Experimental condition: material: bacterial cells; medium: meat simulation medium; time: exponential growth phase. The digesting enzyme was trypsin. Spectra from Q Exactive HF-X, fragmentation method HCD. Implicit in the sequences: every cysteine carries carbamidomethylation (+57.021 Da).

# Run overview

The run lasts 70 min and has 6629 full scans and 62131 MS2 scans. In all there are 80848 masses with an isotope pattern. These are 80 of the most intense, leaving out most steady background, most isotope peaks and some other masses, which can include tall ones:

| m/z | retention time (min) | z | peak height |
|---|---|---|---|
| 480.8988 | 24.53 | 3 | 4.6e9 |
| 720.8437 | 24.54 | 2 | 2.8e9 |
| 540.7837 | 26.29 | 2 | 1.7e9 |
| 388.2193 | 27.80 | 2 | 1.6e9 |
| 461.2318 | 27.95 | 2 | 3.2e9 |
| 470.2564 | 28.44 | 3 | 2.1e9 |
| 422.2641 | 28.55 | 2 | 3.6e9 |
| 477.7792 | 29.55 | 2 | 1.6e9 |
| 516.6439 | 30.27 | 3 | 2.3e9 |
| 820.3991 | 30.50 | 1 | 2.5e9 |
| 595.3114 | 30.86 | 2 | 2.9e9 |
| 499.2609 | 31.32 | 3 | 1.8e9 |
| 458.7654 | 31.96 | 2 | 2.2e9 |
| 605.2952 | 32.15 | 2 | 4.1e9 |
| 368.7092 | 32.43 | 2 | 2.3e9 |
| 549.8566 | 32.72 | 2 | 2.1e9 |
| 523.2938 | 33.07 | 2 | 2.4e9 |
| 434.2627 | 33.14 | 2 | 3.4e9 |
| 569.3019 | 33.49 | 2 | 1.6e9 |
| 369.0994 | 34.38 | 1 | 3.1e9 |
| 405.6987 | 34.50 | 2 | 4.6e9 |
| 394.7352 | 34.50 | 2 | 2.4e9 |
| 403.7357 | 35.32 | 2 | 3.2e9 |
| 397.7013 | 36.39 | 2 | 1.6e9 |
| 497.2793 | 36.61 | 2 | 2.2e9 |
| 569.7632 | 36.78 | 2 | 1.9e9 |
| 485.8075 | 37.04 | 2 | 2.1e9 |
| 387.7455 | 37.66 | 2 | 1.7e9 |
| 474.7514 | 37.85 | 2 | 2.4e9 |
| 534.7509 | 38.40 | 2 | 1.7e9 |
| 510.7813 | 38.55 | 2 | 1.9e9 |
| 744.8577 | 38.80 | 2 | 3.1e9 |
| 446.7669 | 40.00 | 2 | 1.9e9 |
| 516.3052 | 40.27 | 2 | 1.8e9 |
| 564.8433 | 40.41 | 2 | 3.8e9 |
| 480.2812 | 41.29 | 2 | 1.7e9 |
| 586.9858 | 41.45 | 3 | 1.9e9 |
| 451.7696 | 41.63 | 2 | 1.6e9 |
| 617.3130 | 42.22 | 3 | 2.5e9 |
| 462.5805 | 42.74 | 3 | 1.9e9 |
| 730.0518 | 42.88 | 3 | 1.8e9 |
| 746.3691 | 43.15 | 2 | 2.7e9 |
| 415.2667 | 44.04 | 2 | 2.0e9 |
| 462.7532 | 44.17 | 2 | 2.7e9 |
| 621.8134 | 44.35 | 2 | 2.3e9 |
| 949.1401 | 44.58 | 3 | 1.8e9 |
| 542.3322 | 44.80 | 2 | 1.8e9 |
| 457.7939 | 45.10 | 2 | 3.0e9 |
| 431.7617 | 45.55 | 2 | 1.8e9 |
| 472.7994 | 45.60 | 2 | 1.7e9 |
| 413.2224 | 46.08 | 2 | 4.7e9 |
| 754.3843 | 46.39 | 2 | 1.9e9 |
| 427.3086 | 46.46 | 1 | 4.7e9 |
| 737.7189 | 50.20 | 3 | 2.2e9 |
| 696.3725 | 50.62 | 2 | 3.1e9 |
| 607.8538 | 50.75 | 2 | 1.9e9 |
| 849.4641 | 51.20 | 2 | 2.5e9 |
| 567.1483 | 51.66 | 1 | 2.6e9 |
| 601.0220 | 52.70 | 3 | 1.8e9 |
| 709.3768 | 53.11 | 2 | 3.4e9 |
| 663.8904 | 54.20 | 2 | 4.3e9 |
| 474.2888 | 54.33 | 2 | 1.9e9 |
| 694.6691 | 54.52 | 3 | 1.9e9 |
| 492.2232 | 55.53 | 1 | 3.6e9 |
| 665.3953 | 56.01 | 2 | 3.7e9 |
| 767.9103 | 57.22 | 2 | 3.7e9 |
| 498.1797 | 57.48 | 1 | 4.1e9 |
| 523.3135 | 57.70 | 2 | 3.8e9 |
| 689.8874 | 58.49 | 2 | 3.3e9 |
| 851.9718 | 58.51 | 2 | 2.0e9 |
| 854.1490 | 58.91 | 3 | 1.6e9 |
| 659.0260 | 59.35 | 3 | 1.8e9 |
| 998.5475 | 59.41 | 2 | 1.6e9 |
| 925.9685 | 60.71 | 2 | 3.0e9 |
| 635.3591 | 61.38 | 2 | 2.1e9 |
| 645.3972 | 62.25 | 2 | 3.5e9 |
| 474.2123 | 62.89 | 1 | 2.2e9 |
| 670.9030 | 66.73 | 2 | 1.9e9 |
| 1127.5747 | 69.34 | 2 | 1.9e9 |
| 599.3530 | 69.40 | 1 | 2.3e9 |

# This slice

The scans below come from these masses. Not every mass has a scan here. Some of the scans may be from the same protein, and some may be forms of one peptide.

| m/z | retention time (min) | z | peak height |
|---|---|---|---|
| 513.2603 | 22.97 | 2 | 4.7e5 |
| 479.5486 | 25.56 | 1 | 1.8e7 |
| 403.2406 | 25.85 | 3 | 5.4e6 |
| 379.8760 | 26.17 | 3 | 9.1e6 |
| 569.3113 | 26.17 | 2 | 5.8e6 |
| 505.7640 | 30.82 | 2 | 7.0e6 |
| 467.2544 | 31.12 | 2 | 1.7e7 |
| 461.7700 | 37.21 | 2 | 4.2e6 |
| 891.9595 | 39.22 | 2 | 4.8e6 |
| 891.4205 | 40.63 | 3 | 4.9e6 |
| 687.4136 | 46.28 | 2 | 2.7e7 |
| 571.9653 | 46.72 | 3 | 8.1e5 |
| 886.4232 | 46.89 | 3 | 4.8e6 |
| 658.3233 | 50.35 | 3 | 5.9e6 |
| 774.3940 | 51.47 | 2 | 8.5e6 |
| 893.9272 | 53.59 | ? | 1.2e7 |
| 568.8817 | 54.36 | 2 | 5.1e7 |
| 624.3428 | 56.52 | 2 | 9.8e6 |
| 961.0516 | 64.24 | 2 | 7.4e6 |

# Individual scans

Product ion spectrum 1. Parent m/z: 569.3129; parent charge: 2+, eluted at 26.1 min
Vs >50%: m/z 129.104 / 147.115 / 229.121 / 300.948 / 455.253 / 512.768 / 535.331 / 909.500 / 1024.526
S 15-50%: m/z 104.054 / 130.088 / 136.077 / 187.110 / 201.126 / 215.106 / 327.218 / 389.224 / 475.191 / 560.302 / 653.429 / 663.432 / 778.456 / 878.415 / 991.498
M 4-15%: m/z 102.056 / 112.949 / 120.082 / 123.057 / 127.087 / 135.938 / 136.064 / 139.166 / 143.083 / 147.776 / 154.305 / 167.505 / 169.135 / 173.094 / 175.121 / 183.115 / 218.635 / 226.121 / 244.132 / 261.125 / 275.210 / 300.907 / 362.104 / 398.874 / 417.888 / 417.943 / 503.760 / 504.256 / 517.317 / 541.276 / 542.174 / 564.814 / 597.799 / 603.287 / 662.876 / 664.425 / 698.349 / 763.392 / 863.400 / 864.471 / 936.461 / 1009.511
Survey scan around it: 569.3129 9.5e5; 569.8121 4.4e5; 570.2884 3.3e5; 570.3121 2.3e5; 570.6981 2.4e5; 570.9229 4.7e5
Peak annotations: 104.054 Imm-M; 129.104 y1-H2O; 130.088 y1-NH3; 136.077 Imm-Y; 147.115 y1; 201.126 a2; 229.121 b2; 244.132 DK internal; 261.125 PY internal; 275.210 y2; 362.104 DMD internal; 389.224 KPY internal; 455.253 y7²⁺; 475.191 b4; 503.760 y8-H2O²⁺; 504.256 y8-NH3²⁺; 512.768 y8²⁺; 517.317 y4-H2O; 535.331 y4; 560.302 parent-H2O²⁺; 603.287 b5; 663.432 y5; 778.456 y6; 863.400 b7; 909.500 y7; 991.498 b8; 1024.526 y8
Match: IDMDKPYKK
Certainty: confident
Not ruled out: none in contention

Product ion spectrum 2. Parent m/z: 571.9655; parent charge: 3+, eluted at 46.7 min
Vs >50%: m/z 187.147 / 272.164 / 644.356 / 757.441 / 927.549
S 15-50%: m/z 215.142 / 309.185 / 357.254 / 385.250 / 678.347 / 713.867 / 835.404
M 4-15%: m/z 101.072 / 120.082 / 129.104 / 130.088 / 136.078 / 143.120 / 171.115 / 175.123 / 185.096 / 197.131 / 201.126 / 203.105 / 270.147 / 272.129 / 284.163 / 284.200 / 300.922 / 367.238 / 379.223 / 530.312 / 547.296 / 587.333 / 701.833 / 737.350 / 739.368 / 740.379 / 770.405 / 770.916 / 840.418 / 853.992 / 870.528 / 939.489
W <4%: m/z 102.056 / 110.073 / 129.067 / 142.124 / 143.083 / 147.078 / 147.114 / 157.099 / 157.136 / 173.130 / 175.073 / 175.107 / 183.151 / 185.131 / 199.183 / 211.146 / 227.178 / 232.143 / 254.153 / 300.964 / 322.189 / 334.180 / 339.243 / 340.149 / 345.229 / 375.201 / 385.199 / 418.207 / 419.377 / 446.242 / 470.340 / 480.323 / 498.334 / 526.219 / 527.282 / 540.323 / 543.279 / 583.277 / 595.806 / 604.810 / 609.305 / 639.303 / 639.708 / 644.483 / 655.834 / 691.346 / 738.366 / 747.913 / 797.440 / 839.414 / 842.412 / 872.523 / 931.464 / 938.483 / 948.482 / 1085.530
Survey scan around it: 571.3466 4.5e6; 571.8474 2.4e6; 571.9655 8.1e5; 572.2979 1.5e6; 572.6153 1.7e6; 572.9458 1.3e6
Peak annotations: 101.072 Imm-Q; 102.056 Imm-E; 120.082 Imm-F; 136.078 Imm-Y; 147.078 a2; 175.073 b2; 175.123 y1; 270.147 b3-H2O; 547.296 y9²⁺; 595.806 y10-H2O²⁺; 604.810 y10²⁺; 678.347 y11²⁺; 713.867 y12²⁺; 770.405 y13²⁺
Match: SSLAFDTLYAEGQRR
Certainty: fairly confident
Not ruled out: none in contention
Likely co-fragmented peptide: EIADMAHLPEYAAER/3 at m/z 572.61, with 375.201 y3; 446.242 y4; 609.305 y5; 835.404 y7; 948.482 y8

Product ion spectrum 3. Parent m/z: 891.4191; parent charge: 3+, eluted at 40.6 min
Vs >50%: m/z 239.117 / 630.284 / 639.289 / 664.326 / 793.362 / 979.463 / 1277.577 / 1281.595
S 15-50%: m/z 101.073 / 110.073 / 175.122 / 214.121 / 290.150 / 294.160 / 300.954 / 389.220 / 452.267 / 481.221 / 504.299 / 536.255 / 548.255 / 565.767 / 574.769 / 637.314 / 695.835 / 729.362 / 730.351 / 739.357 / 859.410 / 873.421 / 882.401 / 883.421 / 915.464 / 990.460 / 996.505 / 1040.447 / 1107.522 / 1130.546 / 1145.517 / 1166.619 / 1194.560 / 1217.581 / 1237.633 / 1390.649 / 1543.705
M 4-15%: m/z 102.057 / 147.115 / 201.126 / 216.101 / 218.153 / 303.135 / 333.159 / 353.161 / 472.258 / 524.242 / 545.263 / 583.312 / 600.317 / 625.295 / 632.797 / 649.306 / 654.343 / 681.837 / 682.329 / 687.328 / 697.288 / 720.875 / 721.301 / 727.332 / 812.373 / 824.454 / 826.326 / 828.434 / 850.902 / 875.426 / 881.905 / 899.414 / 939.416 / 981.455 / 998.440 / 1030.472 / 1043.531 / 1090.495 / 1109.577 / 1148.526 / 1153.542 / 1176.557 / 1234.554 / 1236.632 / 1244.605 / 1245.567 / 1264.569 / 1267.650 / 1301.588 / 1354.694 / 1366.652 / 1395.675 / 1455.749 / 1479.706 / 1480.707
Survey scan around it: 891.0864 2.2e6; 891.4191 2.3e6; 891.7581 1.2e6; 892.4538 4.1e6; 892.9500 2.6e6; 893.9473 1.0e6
Peak annotations: 101.073 Imm-Q; 102.057 Imm-E; 110.073 Imm-H; 175.122 y1; 201.126 IS internal; 216.101 SQ internal; 290.150 y2; 294.160 b3; 303.135 SSQ internal; 389.220 y3; 472.258 y4-CH4SO; 504.299 b5; 524.242 b10²⁺; 536.255 y4; 545.263 y9-H2O²⁺; 565.767 b11-H2O²⁺; 574.769 b11²⁺; 600.317 y5-CH4SO; 630.284 b12-H2O²⁺; 639.289 b12²⁺; 664.326 b6; 687.328 b13-NH3²⁺; 695.835 b13²⁺; 729.362 y6-CH4SO; 730.351 b14-H2O²⁺; 739.357 b14²⁺; 793.362 y6; 828.434 y7-CH4SO; 875.426 b8; 881.905 b17-NH3²⁺; 882.401 b17-NH3²⁺ M+1; 915.464 y8-CH4SO; 979.463 y8; 990.460 b9; 1043.531 y9-CH4SO; 1090.495 y9-NH3; 1107.522 y9; 1148.526 b11; 1176.557 y10-H2O; 1194.560 y10; 1264.569 y11-NH3; 1277.577 b12; 1281.595 y11; 1390.649 b13
Match: VGHPICPNDGTEISSQSVEQM(+15.99)VDR at M+1
Certainty: confident
Not ruled out: none in contention

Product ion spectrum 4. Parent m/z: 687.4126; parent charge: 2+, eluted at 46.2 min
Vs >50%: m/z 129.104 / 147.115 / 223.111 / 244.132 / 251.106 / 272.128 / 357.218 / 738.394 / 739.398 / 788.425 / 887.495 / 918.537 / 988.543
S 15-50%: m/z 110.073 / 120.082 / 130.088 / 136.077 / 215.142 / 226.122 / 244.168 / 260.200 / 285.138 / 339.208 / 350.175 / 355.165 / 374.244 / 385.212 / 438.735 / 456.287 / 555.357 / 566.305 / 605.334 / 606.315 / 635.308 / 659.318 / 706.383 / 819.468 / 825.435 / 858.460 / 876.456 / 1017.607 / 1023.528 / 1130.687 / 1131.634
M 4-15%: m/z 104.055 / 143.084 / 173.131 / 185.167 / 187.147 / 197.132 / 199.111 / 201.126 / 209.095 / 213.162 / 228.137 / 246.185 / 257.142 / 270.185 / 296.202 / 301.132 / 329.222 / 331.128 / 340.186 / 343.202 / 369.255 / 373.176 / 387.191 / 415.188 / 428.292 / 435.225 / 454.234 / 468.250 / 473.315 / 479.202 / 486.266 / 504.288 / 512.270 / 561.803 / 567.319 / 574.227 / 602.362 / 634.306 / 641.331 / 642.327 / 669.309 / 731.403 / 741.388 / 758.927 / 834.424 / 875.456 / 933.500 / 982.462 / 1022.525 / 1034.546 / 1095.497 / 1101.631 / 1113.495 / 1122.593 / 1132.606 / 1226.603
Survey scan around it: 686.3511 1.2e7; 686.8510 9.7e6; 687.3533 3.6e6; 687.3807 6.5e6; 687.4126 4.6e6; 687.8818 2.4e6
Peak annotations: 129.104 y1-H2O; 130.088 y1-NH3; 147.115 y1; 226.122 b2-H2O; 244.132 b2; 329.222 a3; 339.208 b3-H2O; 357.218 b3; 428.292 a4; 435.225 y5; 456.287 b4; 555.357 b5; 605.334 y7; 706.383 y8; 819.468 y9; 918.537 y10; 1017.607 y11; 1130.687 y12
Match: DKLVVLTGLSGSGK
Certainty: tentative
Not ruled out: DKLVVITGLSGSGK (tentative)
Likely co-fragmented peptide: SYVFHPYSMIK/2 at m/z 686.35, with 251.106 b2; 260.200 y2; 350.175 b3; 634.306 b5; 738.394 y6; 875.456 y7; 1022.525 y8

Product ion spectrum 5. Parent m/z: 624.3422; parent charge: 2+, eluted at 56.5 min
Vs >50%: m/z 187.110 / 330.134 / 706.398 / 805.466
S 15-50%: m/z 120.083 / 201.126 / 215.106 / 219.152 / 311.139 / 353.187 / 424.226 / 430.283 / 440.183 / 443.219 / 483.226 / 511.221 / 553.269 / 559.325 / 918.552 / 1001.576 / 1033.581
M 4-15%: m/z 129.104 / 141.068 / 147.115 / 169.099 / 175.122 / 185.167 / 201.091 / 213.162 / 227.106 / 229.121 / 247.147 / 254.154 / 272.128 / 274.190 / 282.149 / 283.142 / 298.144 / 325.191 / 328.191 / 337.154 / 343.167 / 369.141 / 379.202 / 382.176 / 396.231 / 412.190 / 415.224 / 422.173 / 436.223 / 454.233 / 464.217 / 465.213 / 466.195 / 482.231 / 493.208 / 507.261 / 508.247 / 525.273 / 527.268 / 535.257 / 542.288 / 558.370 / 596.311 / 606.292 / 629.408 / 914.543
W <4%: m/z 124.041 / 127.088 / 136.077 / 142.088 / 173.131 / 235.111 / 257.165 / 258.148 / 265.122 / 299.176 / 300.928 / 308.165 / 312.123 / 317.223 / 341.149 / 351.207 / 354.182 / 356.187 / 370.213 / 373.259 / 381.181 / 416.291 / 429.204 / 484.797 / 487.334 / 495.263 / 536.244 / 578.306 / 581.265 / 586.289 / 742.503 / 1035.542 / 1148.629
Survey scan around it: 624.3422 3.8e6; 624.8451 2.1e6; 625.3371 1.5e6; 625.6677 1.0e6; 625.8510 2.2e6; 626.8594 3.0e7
Peak annotations: 120.083 Imm-F; 175.122 y1; 185.167 IV-CO internal; 187.110 a2; 201.126 DI-CO internal; 213.162 IV internal; 215.106 b2; 219.152 VF-CO internal; 229.121 DI internal; 247.147 VF internal; 257.165 y2-NH3; 274.190 y2; 312.123 b3-H2O; 328.191 VDI internal; 330.134 b3; 373.259 y3; 415.224 a4; 430.283 y4; 443.219 b4; 542.288 b5; 559.325 y5; 706.398 y6; 805.466 y7; 918.552 y8; 1033.581 y9
Match: DVDIVFEGVVR
Certainty: confident
Not ruled out: none in contention

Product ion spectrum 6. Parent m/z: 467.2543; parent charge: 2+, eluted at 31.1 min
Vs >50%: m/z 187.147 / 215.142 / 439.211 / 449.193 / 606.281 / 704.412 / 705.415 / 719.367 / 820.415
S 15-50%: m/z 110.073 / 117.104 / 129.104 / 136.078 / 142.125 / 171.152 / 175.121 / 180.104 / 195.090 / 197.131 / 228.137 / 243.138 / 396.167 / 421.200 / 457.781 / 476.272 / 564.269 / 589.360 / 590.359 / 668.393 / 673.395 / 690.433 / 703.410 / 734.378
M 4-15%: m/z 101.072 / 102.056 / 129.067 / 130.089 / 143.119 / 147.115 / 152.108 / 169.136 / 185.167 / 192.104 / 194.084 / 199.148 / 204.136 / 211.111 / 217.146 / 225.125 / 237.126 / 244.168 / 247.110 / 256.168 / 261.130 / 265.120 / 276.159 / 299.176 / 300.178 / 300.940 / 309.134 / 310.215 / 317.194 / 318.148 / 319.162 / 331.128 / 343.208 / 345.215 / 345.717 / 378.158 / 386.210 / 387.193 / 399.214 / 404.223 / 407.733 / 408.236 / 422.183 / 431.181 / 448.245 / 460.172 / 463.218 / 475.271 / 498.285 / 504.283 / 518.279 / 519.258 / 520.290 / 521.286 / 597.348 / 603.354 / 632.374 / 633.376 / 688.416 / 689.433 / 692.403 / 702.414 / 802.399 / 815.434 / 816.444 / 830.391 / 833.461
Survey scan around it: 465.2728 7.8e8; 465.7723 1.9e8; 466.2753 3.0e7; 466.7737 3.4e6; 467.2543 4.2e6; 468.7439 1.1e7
Peak annotations: 101.072 Imm-Q; 102.056 Imm-E; 129.104 y1-H2O; 130.089 y1-NH3; 147.115 y1; 187.147 a2; 197.131 b2-H2O; 215.142 b2; 276.159 y2; 310.215 b3-H2O; 331.128 SDQ internal; 386.210 y3-H2O; 387.193 y3-NH3; 404.223 y3; 460.172 SDQE internal; 606.281 y5; 719.367 y6; 802.399 y7-H2O; 820.415 y7
Match: ITLSDQEK
Certainty: fairly confident
Not ruled out: none in contention

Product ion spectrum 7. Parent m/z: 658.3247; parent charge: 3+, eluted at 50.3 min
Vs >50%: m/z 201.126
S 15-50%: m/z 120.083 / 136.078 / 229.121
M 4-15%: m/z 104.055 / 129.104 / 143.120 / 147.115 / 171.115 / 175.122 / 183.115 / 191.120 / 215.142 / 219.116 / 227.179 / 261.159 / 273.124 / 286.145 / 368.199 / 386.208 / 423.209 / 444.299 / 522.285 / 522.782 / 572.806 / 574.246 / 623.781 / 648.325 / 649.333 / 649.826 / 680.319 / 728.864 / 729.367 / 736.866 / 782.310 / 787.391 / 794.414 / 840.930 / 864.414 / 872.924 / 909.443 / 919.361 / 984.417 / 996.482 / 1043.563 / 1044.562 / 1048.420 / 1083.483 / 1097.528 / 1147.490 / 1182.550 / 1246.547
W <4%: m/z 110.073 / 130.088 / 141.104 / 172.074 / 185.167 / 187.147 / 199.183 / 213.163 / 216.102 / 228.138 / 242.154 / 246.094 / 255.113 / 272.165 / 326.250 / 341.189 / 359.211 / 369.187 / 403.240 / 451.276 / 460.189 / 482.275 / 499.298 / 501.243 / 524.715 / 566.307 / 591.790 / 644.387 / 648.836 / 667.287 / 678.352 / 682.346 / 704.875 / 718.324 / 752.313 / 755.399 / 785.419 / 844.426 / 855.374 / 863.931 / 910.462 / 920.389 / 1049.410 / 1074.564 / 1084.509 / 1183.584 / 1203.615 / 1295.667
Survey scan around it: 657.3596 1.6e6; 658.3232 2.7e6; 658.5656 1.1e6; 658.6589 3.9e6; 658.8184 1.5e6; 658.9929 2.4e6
Peak annotations: 104.055 Imm-M; 110.073 Imm-H; 175.122 y1; 201.126 a2; 229.121 b2; 255.113 GNT-H2O internal; 273.124 GNT internal; 286.145 b3; 326.250 LIV internal; 359.211 y3-CH4SO; 386.208 LGNT internal; 423.209 y3; 460.189 y7²⁺; 524.715 y8²⁺; 574.246 y9²⁺; 623.781 y10²⁺; 648.325 y11-CH4SO²⁺; 667.287 y5; 680.319 y11²⁺; 736.866 y12²⁺; 782.310 y6; 787.391 y13²⁺; 840.930 y15-CH4SO²⁺; 855.374 y7-CH4SO; 864.414 y15-NH3²⁺; 872.924 y15²⁺; 919.361 y7; 984.417 y8-CH4SO; 1048.420 y8; 1083.483 y9-CH4SO; 1147.490 y9; 1182.550 y10-CH4SO; 1246.547 y10
Match: DLGNTLIVVEHDEDTM(+15.99)R
Certainty: confident
Not ruled out: none in contention

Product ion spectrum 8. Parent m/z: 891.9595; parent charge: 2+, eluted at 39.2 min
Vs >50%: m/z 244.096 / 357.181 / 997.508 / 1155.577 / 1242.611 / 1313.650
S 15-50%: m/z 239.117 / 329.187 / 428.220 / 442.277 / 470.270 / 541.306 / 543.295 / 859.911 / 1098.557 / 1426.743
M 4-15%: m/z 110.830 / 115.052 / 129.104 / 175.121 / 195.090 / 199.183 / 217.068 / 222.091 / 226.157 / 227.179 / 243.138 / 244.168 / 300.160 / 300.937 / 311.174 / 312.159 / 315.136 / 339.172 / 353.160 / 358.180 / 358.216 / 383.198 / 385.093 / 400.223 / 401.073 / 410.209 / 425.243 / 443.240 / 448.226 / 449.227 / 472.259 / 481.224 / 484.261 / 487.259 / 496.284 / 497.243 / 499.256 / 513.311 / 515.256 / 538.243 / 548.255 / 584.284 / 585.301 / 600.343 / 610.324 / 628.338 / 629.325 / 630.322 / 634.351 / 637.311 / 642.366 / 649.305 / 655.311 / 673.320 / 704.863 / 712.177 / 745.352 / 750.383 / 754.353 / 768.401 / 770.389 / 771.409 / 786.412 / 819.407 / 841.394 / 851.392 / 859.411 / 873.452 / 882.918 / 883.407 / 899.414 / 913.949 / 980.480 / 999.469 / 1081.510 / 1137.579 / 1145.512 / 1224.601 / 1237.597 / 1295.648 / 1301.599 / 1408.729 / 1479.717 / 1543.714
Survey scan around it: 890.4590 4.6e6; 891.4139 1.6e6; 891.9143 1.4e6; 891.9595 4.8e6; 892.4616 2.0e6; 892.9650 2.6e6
Peak annotations: 115.052 b2; 129.104 y1-H2O; 199.183 II-CO internal; 226.157 y2-H2O; 227.179 II internal; 243.138 EI internal; 244.096 b3; 244.168 y2; 300.160 GEI internal; 329.187 a4; 339.172 b4-H2O; 357.181 b4; 358.216 y3; 470.270 b5; 472.259 y4; 499.256 y9²⁺; 513.311 a6; 541.306 b6; 543.295 y5; 600.343 a7; 610.324 b7-H2O; 628.338 b7; 642.366 y6; 704.863 y14-H2O²⁺; 768.401 b9-H2O; 771.409 y7; 786.412 b9; 980.480 y9-NH3; 997.508 y9; 1098.557 y10; 1137.579 y11-H2O; 1155.577 y11; 1224.601 y12-H2O; 1242.611 y12; 1295.648 y13-H2O; 1313.650 y13; 1408.729 y14-H2O; 1426.743 y14
Match: GGEIIASGTPEEVANNPK
Certainty: confident
Not ruled out: none in contention
Likely co-fragmented peptide: THNQGVFDAYTPEM(+15.99)R/2 at m/z 891.41, with 175.121 y1; 239.117 b2; 353.160 b3; 481.224 b4; 538.243 b5; 548.255 y4; 637.311 b6; 649.305 y5; 883.407 y7; 899.414 b8; 1145.512 y9; 1301.599 y11; 1543.714 y13

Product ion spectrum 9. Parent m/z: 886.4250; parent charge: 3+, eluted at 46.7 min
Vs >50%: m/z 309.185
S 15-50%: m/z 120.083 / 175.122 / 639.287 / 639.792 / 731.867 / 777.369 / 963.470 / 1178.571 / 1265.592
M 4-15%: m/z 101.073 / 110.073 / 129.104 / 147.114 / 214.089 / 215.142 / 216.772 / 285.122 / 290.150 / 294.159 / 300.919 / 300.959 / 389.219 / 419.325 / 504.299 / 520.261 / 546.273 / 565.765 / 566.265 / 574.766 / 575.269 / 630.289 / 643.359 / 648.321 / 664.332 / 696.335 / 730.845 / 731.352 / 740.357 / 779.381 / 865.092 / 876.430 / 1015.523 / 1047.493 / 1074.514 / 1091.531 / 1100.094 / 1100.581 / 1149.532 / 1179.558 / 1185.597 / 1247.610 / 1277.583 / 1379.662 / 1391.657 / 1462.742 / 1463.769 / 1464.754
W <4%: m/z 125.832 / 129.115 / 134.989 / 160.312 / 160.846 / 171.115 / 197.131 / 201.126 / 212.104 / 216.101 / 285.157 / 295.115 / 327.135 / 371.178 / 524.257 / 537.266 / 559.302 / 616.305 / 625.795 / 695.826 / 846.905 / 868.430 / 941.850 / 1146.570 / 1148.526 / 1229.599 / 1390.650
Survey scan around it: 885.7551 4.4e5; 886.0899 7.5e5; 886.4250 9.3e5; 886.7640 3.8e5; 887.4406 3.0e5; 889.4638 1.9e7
Peak annotations: 101.073 Imm-Q; 110.073 Imm-H; 129.104 a2; 129.115 Imm-R; 175.122 y1; 290.150 y2; 294.159 b3; 327.135 PND internal; 371.178 PIC internal; 389.219 y3; 504.299 b5; 520.261 y4; 537.266 y9-H2O²⁺; 546.273 y9²⁺; 565.765 b11-H2O²⁺; 566.265 b11-NH3²⁺; 574.766 b11²⁺; 575.269 b11²⁺ M+1; 630.289 b12-H2O²⁺; 639.287 b12²⁺; 639.792 b12²⁺ M+1; 648.321 y5; 664.332 b6; 695.826 b13²⁺; 730.845 b14-NH3²⁺; 731.352 b14-NH3²⁺ M+1; 777.369 y6; 846.905 b16²⁺; 876.430 y7; 963.470 y8; 1047.493 b10; 1074.514 y9-NH3; 1091.531 y9; 1148.526 b11; 1149.532 b11 M+1; 1178.571 y10; 1265.592 y11; 1277.583 b12; 1390.650 b13; 1391.657 b13 M+1
Match: VGHPICPNDGTEISSQSVEQMVDR at M+2
Certainty: confident
Not ruled out: none in contention

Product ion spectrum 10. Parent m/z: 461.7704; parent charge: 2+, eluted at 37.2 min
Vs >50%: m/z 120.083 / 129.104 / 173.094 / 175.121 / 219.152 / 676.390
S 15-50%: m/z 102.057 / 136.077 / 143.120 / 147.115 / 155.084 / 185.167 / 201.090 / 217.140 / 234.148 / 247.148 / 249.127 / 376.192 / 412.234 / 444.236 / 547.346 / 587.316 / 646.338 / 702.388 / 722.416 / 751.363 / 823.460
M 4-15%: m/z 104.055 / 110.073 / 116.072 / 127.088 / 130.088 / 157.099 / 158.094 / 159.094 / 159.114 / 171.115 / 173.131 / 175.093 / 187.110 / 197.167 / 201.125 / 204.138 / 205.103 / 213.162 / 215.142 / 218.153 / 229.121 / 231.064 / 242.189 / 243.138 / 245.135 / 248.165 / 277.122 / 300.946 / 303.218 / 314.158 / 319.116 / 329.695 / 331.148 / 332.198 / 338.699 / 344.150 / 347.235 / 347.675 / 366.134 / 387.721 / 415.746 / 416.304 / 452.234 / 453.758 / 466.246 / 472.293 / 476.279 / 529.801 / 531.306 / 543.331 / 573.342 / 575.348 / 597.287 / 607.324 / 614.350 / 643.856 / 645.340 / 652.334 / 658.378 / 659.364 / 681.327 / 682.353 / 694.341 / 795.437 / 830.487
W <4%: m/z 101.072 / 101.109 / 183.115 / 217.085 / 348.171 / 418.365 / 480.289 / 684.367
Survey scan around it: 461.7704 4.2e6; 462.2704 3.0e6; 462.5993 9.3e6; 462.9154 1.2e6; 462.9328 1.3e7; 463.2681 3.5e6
Peak annotations: 101.109 Imm-K; 102.057 Imm-E; 104.055 Imm-M; 120.083 Imm-F; 158.094 y1-NH3; 175.121 y1; 219.152 a2; 247.148 b2; 303.218 y2; 329.695 y5-H2O²⁺; 338.699 y5²⁺; 376.192 b3; 412.234 y6²⁺; 416.304 y3; 547.346 y4; 658.378 y5-H2O; 659.364 y5-NH3; 676.390 y5; 823.460 y6
Match: VFEMIKR
Certainty: confident
Not ruled out: none in contention
Likely co-fragmented peptide: VIDDLKEQINAK/3 at m/z 462.60, with 147.115 y1; 213.162 b2; 218.153 y2; 332.198 y3; 573.342 y5; 702.388 y6; 830.487 y7

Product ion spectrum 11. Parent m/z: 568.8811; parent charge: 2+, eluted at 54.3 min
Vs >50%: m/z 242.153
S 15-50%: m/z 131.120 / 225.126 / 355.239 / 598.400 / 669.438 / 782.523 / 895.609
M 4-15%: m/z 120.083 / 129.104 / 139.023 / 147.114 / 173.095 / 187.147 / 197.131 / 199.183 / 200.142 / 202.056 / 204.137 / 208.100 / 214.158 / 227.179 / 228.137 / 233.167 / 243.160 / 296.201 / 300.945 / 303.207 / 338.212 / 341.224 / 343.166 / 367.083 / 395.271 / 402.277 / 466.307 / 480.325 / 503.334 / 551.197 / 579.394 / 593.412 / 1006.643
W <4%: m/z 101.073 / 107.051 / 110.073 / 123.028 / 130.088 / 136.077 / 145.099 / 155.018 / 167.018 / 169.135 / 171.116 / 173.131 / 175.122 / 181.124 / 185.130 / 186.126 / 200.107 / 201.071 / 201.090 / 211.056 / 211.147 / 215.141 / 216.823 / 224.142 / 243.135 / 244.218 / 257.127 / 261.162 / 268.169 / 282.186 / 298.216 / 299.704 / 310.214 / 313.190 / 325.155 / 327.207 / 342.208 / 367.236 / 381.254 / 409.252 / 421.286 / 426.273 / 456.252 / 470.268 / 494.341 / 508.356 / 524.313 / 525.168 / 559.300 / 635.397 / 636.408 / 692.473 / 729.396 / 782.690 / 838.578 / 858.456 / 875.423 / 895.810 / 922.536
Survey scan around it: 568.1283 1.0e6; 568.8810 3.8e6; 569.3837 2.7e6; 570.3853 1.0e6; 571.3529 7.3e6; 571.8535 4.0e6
Peak annotations: 101.073 Imm-Q; 129.104 y1-H2O; 130.088 y1-NH3; 147.114 y1; 169.135 PV-CO internal; 185.130 LA internal; 186.126 y2-H2O; 197.131 PV internal; 199.183 IL-CO internal; 204.137 y2; 214.158 a2; 224.142 b2-H2O; 225.126 b2-NH3; 227.179 IL internal; 242.153 b2; 268.169 APV internal; 282.186 LAP internal; 296.201 PVV internal; 298.216 ILA internal; 299.704 y6²⁺; 303.207 y3; 338.212 b3-NH3; 355.239 b3; 367.236 APVV internal; 381.254 LAPV internal; 395.271 ILAP internal; 402.277 y4; 426.273 QILA internal; 598.400 y6; 669.438 y7; 782.523 y8; 895.609 y9; 1006.643 y10-NH3
Match: IQILAPVVVGK
Certainty: tentative
Not ruled out: LQILAPVVVGK (tentative)

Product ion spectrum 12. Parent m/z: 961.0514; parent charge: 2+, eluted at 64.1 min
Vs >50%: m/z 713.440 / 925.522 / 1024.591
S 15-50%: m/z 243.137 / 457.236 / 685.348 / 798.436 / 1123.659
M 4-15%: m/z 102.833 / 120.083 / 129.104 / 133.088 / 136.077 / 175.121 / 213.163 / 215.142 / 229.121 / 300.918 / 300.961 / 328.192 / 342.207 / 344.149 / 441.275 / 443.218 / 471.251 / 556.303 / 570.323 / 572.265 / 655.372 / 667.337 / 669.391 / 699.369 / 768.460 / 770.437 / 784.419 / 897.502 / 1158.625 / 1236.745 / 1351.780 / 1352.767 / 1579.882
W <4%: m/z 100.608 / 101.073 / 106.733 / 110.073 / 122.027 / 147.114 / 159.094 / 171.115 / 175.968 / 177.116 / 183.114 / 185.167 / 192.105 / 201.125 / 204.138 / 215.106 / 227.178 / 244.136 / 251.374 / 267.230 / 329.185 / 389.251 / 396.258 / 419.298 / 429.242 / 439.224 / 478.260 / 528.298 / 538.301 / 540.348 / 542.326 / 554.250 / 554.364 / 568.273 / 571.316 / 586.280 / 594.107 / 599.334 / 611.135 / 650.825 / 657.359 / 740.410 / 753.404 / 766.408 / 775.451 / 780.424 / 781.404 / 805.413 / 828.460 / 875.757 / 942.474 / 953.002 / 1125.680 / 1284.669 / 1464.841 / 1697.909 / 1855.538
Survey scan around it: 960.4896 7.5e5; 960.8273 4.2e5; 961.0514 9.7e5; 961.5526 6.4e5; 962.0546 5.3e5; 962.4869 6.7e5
Peak annotations: 175.121 y1; 185.167 LV-CO internal; 201.125 EV-CO internal; 213.163 LV internal; 215.106 VD internal; 215.142 a2; 229.121 EV internal; 243.137 b2; 328.192 VDL internal; 329.185 NLT internal; 342.207 b3; 344.149 EVD internal; 389.251 y3; 429.242 a4; 439.224 b4-H2O; 441.275 LDLV internal; 443.218 VDLD internal; 457.236 b4; 542.326 a5; 570.323 b5; 667.337 b6-H2O; 685.348 b6; 713.440 y6; 770.437 a7; 780.424 b7-H2O; 798.436 b7; 828.460 y7; 897.502 b8; 925.522 y8; 1024.591 y9; 1123.659 y10; 1236.745 y11; 1351.780 y12; 1579.882 y14
Match: LEVDLDLVVPDPNLTLR
Certainty: confident
Not ruled out: none in contention

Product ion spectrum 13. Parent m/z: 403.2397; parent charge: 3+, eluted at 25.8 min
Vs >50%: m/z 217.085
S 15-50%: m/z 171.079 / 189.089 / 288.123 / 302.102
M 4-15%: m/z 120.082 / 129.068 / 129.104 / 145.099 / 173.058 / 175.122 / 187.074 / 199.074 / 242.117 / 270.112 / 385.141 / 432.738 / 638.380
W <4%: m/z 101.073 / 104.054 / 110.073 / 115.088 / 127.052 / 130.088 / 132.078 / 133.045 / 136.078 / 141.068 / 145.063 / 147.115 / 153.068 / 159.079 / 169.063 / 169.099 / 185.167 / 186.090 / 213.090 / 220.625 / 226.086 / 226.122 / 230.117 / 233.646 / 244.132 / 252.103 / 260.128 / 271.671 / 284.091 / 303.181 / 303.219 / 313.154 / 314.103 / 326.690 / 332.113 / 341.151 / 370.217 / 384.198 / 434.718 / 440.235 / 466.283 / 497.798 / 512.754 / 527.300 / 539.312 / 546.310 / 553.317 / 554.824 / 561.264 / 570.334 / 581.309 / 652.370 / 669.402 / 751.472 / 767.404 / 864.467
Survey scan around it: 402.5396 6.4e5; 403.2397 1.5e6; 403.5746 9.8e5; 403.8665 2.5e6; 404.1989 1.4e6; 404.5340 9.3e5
Peak annotations: 110.073 Imm-H; 175.122 y1; 220.625 y4²⁺; 303.181 y3; 326.690 b6-NH3²⁺; 370.217 y10³⁺; 440.235 y4; 497.798 y9²⁺; 539.312 y5; 546.310 y10-NH3²⁺; 554.824 y10²⁺; 570.334 b5; 638.380 y6; 652.370 b6-NH3; 669.402 b6; 751.472 y7
Match: VNDKIVVHGAR
Certainty: fairly confident
Not ruled out: none in contention

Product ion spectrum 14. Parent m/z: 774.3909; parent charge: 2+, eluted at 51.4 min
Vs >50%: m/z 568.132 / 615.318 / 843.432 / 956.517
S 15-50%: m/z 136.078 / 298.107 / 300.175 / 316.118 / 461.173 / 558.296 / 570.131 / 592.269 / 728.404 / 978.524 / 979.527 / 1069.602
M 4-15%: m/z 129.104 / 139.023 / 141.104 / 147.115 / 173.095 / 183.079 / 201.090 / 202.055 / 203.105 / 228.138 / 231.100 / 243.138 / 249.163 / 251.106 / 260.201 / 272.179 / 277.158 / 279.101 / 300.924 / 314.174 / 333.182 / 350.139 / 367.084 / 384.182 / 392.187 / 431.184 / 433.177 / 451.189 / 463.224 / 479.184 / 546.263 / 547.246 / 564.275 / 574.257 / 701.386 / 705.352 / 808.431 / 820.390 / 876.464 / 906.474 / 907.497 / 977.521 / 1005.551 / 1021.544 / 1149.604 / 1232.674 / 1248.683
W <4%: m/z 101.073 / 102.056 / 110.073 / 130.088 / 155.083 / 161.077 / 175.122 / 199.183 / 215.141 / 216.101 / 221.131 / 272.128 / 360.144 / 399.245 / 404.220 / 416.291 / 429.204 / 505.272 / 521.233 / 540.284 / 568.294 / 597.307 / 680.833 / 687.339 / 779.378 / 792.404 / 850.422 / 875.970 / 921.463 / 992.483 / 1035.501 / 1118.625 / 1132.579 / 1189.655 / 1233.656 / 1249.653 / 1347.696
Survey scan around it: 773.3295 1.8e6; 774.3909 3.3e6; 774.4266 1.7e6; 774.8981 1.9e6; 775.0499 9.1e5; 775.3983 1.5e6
Peak annotations: 102.056 a1; 129.104 y1-H2O; 130.088 y1-NH3; 136.078 Imm-Y; 147.115 y1; 155.083 GP internal; 173.095 a2; 183.079 b2-H2O; 201.090 b2; 249.163 YL-CO internal; 251.106 DY-CO internal; 277.158 YL internal; 279.101 DY internal; 298.107 b3-H2O; 316.118 b3; 333.182 y3; 350.139 ADY internal; 392.187 DYL internal; 404.220 y4; 451.189 a4; 461.173 b4-H2O; 463.224 ADYL internal; 479.184 b4; 505.272 DYLI internal; 540.284 y6-H2O; 558.296 y6; 564.275 a5; 574.257 b5-H2O; 592.269 b5; 597.307 y7-H2O; 615.318 y7; 687.339 b6-H2O; 705.352 b6; 728.404 y8; 820.390 b7; 843.432 y9; 956.517 y10; 1069.602 y11; 1232.674 y12; 1347.696 y13
Match: EADYLIDIGPGAGEK
Certainty: confident
Not ruled out: none in contention
Likely co-fragmented peptide: IWVQNVNYDGVIK/2 at m/z 774.43, with 260.201 y2; 300.175 b2; 399.245 b3; 416.291 y4; 808.431 y7; 907.497 y8; 1021.544 y9; 1149.604 y10; 1248.683 y11

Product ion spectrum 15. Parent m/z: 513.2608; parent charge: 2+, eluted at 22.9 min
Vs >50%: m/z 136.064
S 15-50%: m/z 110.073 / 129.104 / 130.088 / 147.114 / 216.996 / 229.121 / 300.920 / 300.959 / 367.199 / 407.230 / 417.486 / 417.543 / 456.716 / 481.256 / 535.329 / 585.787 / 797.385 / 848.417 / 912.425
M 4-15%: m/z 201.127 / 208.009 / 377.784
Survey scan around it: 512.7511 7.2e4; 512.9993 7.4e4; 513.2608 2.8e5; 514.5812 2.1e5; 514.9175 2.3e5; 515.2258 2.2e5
Compared with scan 1, the neutral mass is about 112.10 Da lighter. The peaks in common include that scan's b2 and y1. Shifted by that mass, divided by the ion's charge: scan 1's y7 to 797.385 (y6 here), y8 to 912.425 (y7 here), y8²⁺ to 456.716 (y7²⁺ here).
Peak annotations: 129.104 y1-H2O; 130.088 y1-NH3; 147.114 y1; 201.127 a2; 229.121 b2; 407.230 y3; 456.716 y7²⁺; 481.256 parent-CH4SO²⁺; 535.329 y4; 797.385 y6; 848.417 y7-CH4SO; 912.425 y7
Match: IDM(+15.99)DKPYK
Certainty: fairly confident
Not ruled out: none in contention

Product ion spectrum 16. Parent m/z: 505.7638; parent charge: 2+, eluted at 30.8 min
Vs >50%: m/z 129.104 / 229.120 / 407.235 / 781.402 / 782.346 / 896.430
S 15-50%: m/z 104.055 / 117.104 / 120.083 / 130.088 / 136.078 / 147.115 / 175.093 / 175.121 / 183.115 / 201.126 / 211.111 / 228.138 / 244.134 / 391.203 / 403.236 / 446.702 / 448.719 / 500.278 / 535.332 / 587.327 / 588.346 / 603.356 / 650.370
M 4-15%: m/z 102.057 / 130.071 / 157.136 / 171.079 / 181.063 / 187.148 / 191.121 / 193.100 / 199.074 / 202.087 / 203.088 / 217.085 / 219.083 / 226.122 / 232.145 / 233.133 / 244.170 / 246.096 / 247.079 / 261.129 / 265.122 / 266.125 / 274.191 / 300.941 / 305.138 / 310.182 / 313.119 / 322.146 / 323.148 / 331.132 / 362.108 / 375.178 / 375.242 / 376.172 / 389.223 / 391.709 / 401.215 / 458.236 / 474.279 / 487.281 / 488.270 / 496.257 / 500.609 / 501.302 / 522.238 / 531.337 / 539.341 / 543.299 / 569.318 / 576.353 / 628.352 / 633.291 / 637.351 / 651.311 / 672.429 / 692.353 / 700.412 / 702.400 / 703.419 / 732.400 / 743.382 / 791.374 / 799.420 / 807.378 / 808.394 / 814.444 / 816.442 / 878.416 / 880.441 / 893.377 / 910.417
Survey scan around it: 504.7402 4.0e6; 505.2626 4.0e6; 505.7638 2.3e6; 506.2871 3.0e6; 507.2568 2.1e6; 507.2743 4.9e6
Peak annotations: 104.055 Imm-M; 129.104 y1-H2O; 130.088 y1-NH3; 136.078 Imm-Y; 147.115 y1; 201.126 a2; 211.111 b2-H2O; 229.120 b2; 310.182 y2; 362.108 DMD internal; 389.223 y3-H2O; 391.203 y6²⁺; 407.235 y3; 448.719 y7²⁺; 496.257 parent-H2O²⁺; 535.332 y4; 781.402 y6; 878.416 y7-H2O; 896.430 y7
Match: IDMDKPYK at M+1
Certainty: confident
Not ruled out: none in contention

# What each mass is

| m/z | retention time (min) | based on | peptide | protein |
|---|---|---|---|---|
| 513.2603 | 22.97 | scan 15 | IDM(+15.99)DKPYK | uvrA |
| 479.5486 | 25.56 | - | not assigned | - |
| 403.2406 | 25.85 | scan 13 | VNDKIVVHGAR | uvrA |
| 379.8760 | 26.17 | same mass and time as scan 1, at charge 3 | IDMDKPYKK | uvrA |
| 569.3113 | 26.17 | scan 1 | IDMDKPYKK | uvrA |
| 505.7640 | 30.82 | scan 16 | IDMDKPYK at M+1 | uvrA |
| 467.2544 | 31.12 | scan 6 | ITLSDQEK | uvrA |
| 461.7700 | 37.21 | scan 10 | VFEMIKR | uvrA |
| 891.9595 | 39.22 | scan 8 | GGEIIASGTPEEVANNPK | uvrA |
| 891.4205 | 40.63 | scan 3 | VGHPICPNDGTEISSQSVEQM(+15.99)VDR at M+1 | uvrA |
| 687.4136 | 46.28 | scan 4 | DKLVVLTGLSGSGK (I or L uncertain) | uvrA |
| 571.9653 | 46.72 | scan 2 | SSLAFDTLYAEGQRR | uvrA |
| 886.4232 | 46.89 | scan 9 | VGHPICPNDGTEISSQSVEQMVDR at M+2 | uvrA |
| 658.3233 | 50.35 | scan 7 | DLGNTLIVVEHDEDTM(+15.99)R | uvrA |
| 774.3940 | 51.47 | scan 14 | EADYLIDIGPGAGEK | uvrA |
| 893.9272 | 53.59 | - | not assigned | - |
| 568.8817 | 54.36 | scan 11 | IQILAPVVVGK (I or L uncertain) | uvrA |
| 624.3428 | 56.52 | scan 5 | DVDIVFEGVVR | uvrA |
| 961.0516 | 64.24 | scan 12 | LEVDLDLVVPDPNLTLR | uvrA |

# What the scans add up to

- Scans 1, 2, 3, 4, 5, 6, 7, 8, 9, 10, 11, 12, 13, 14, 15 and 16: 14 peptides of UvrABC system protein A (uvrA, A0AAW9JU16). These scans cover residues 2-12, 26-54, 117-140, 150-160, 167-173, 286-302, 330-338, 369-379, 446-453 and 536-585 of its 949 residues.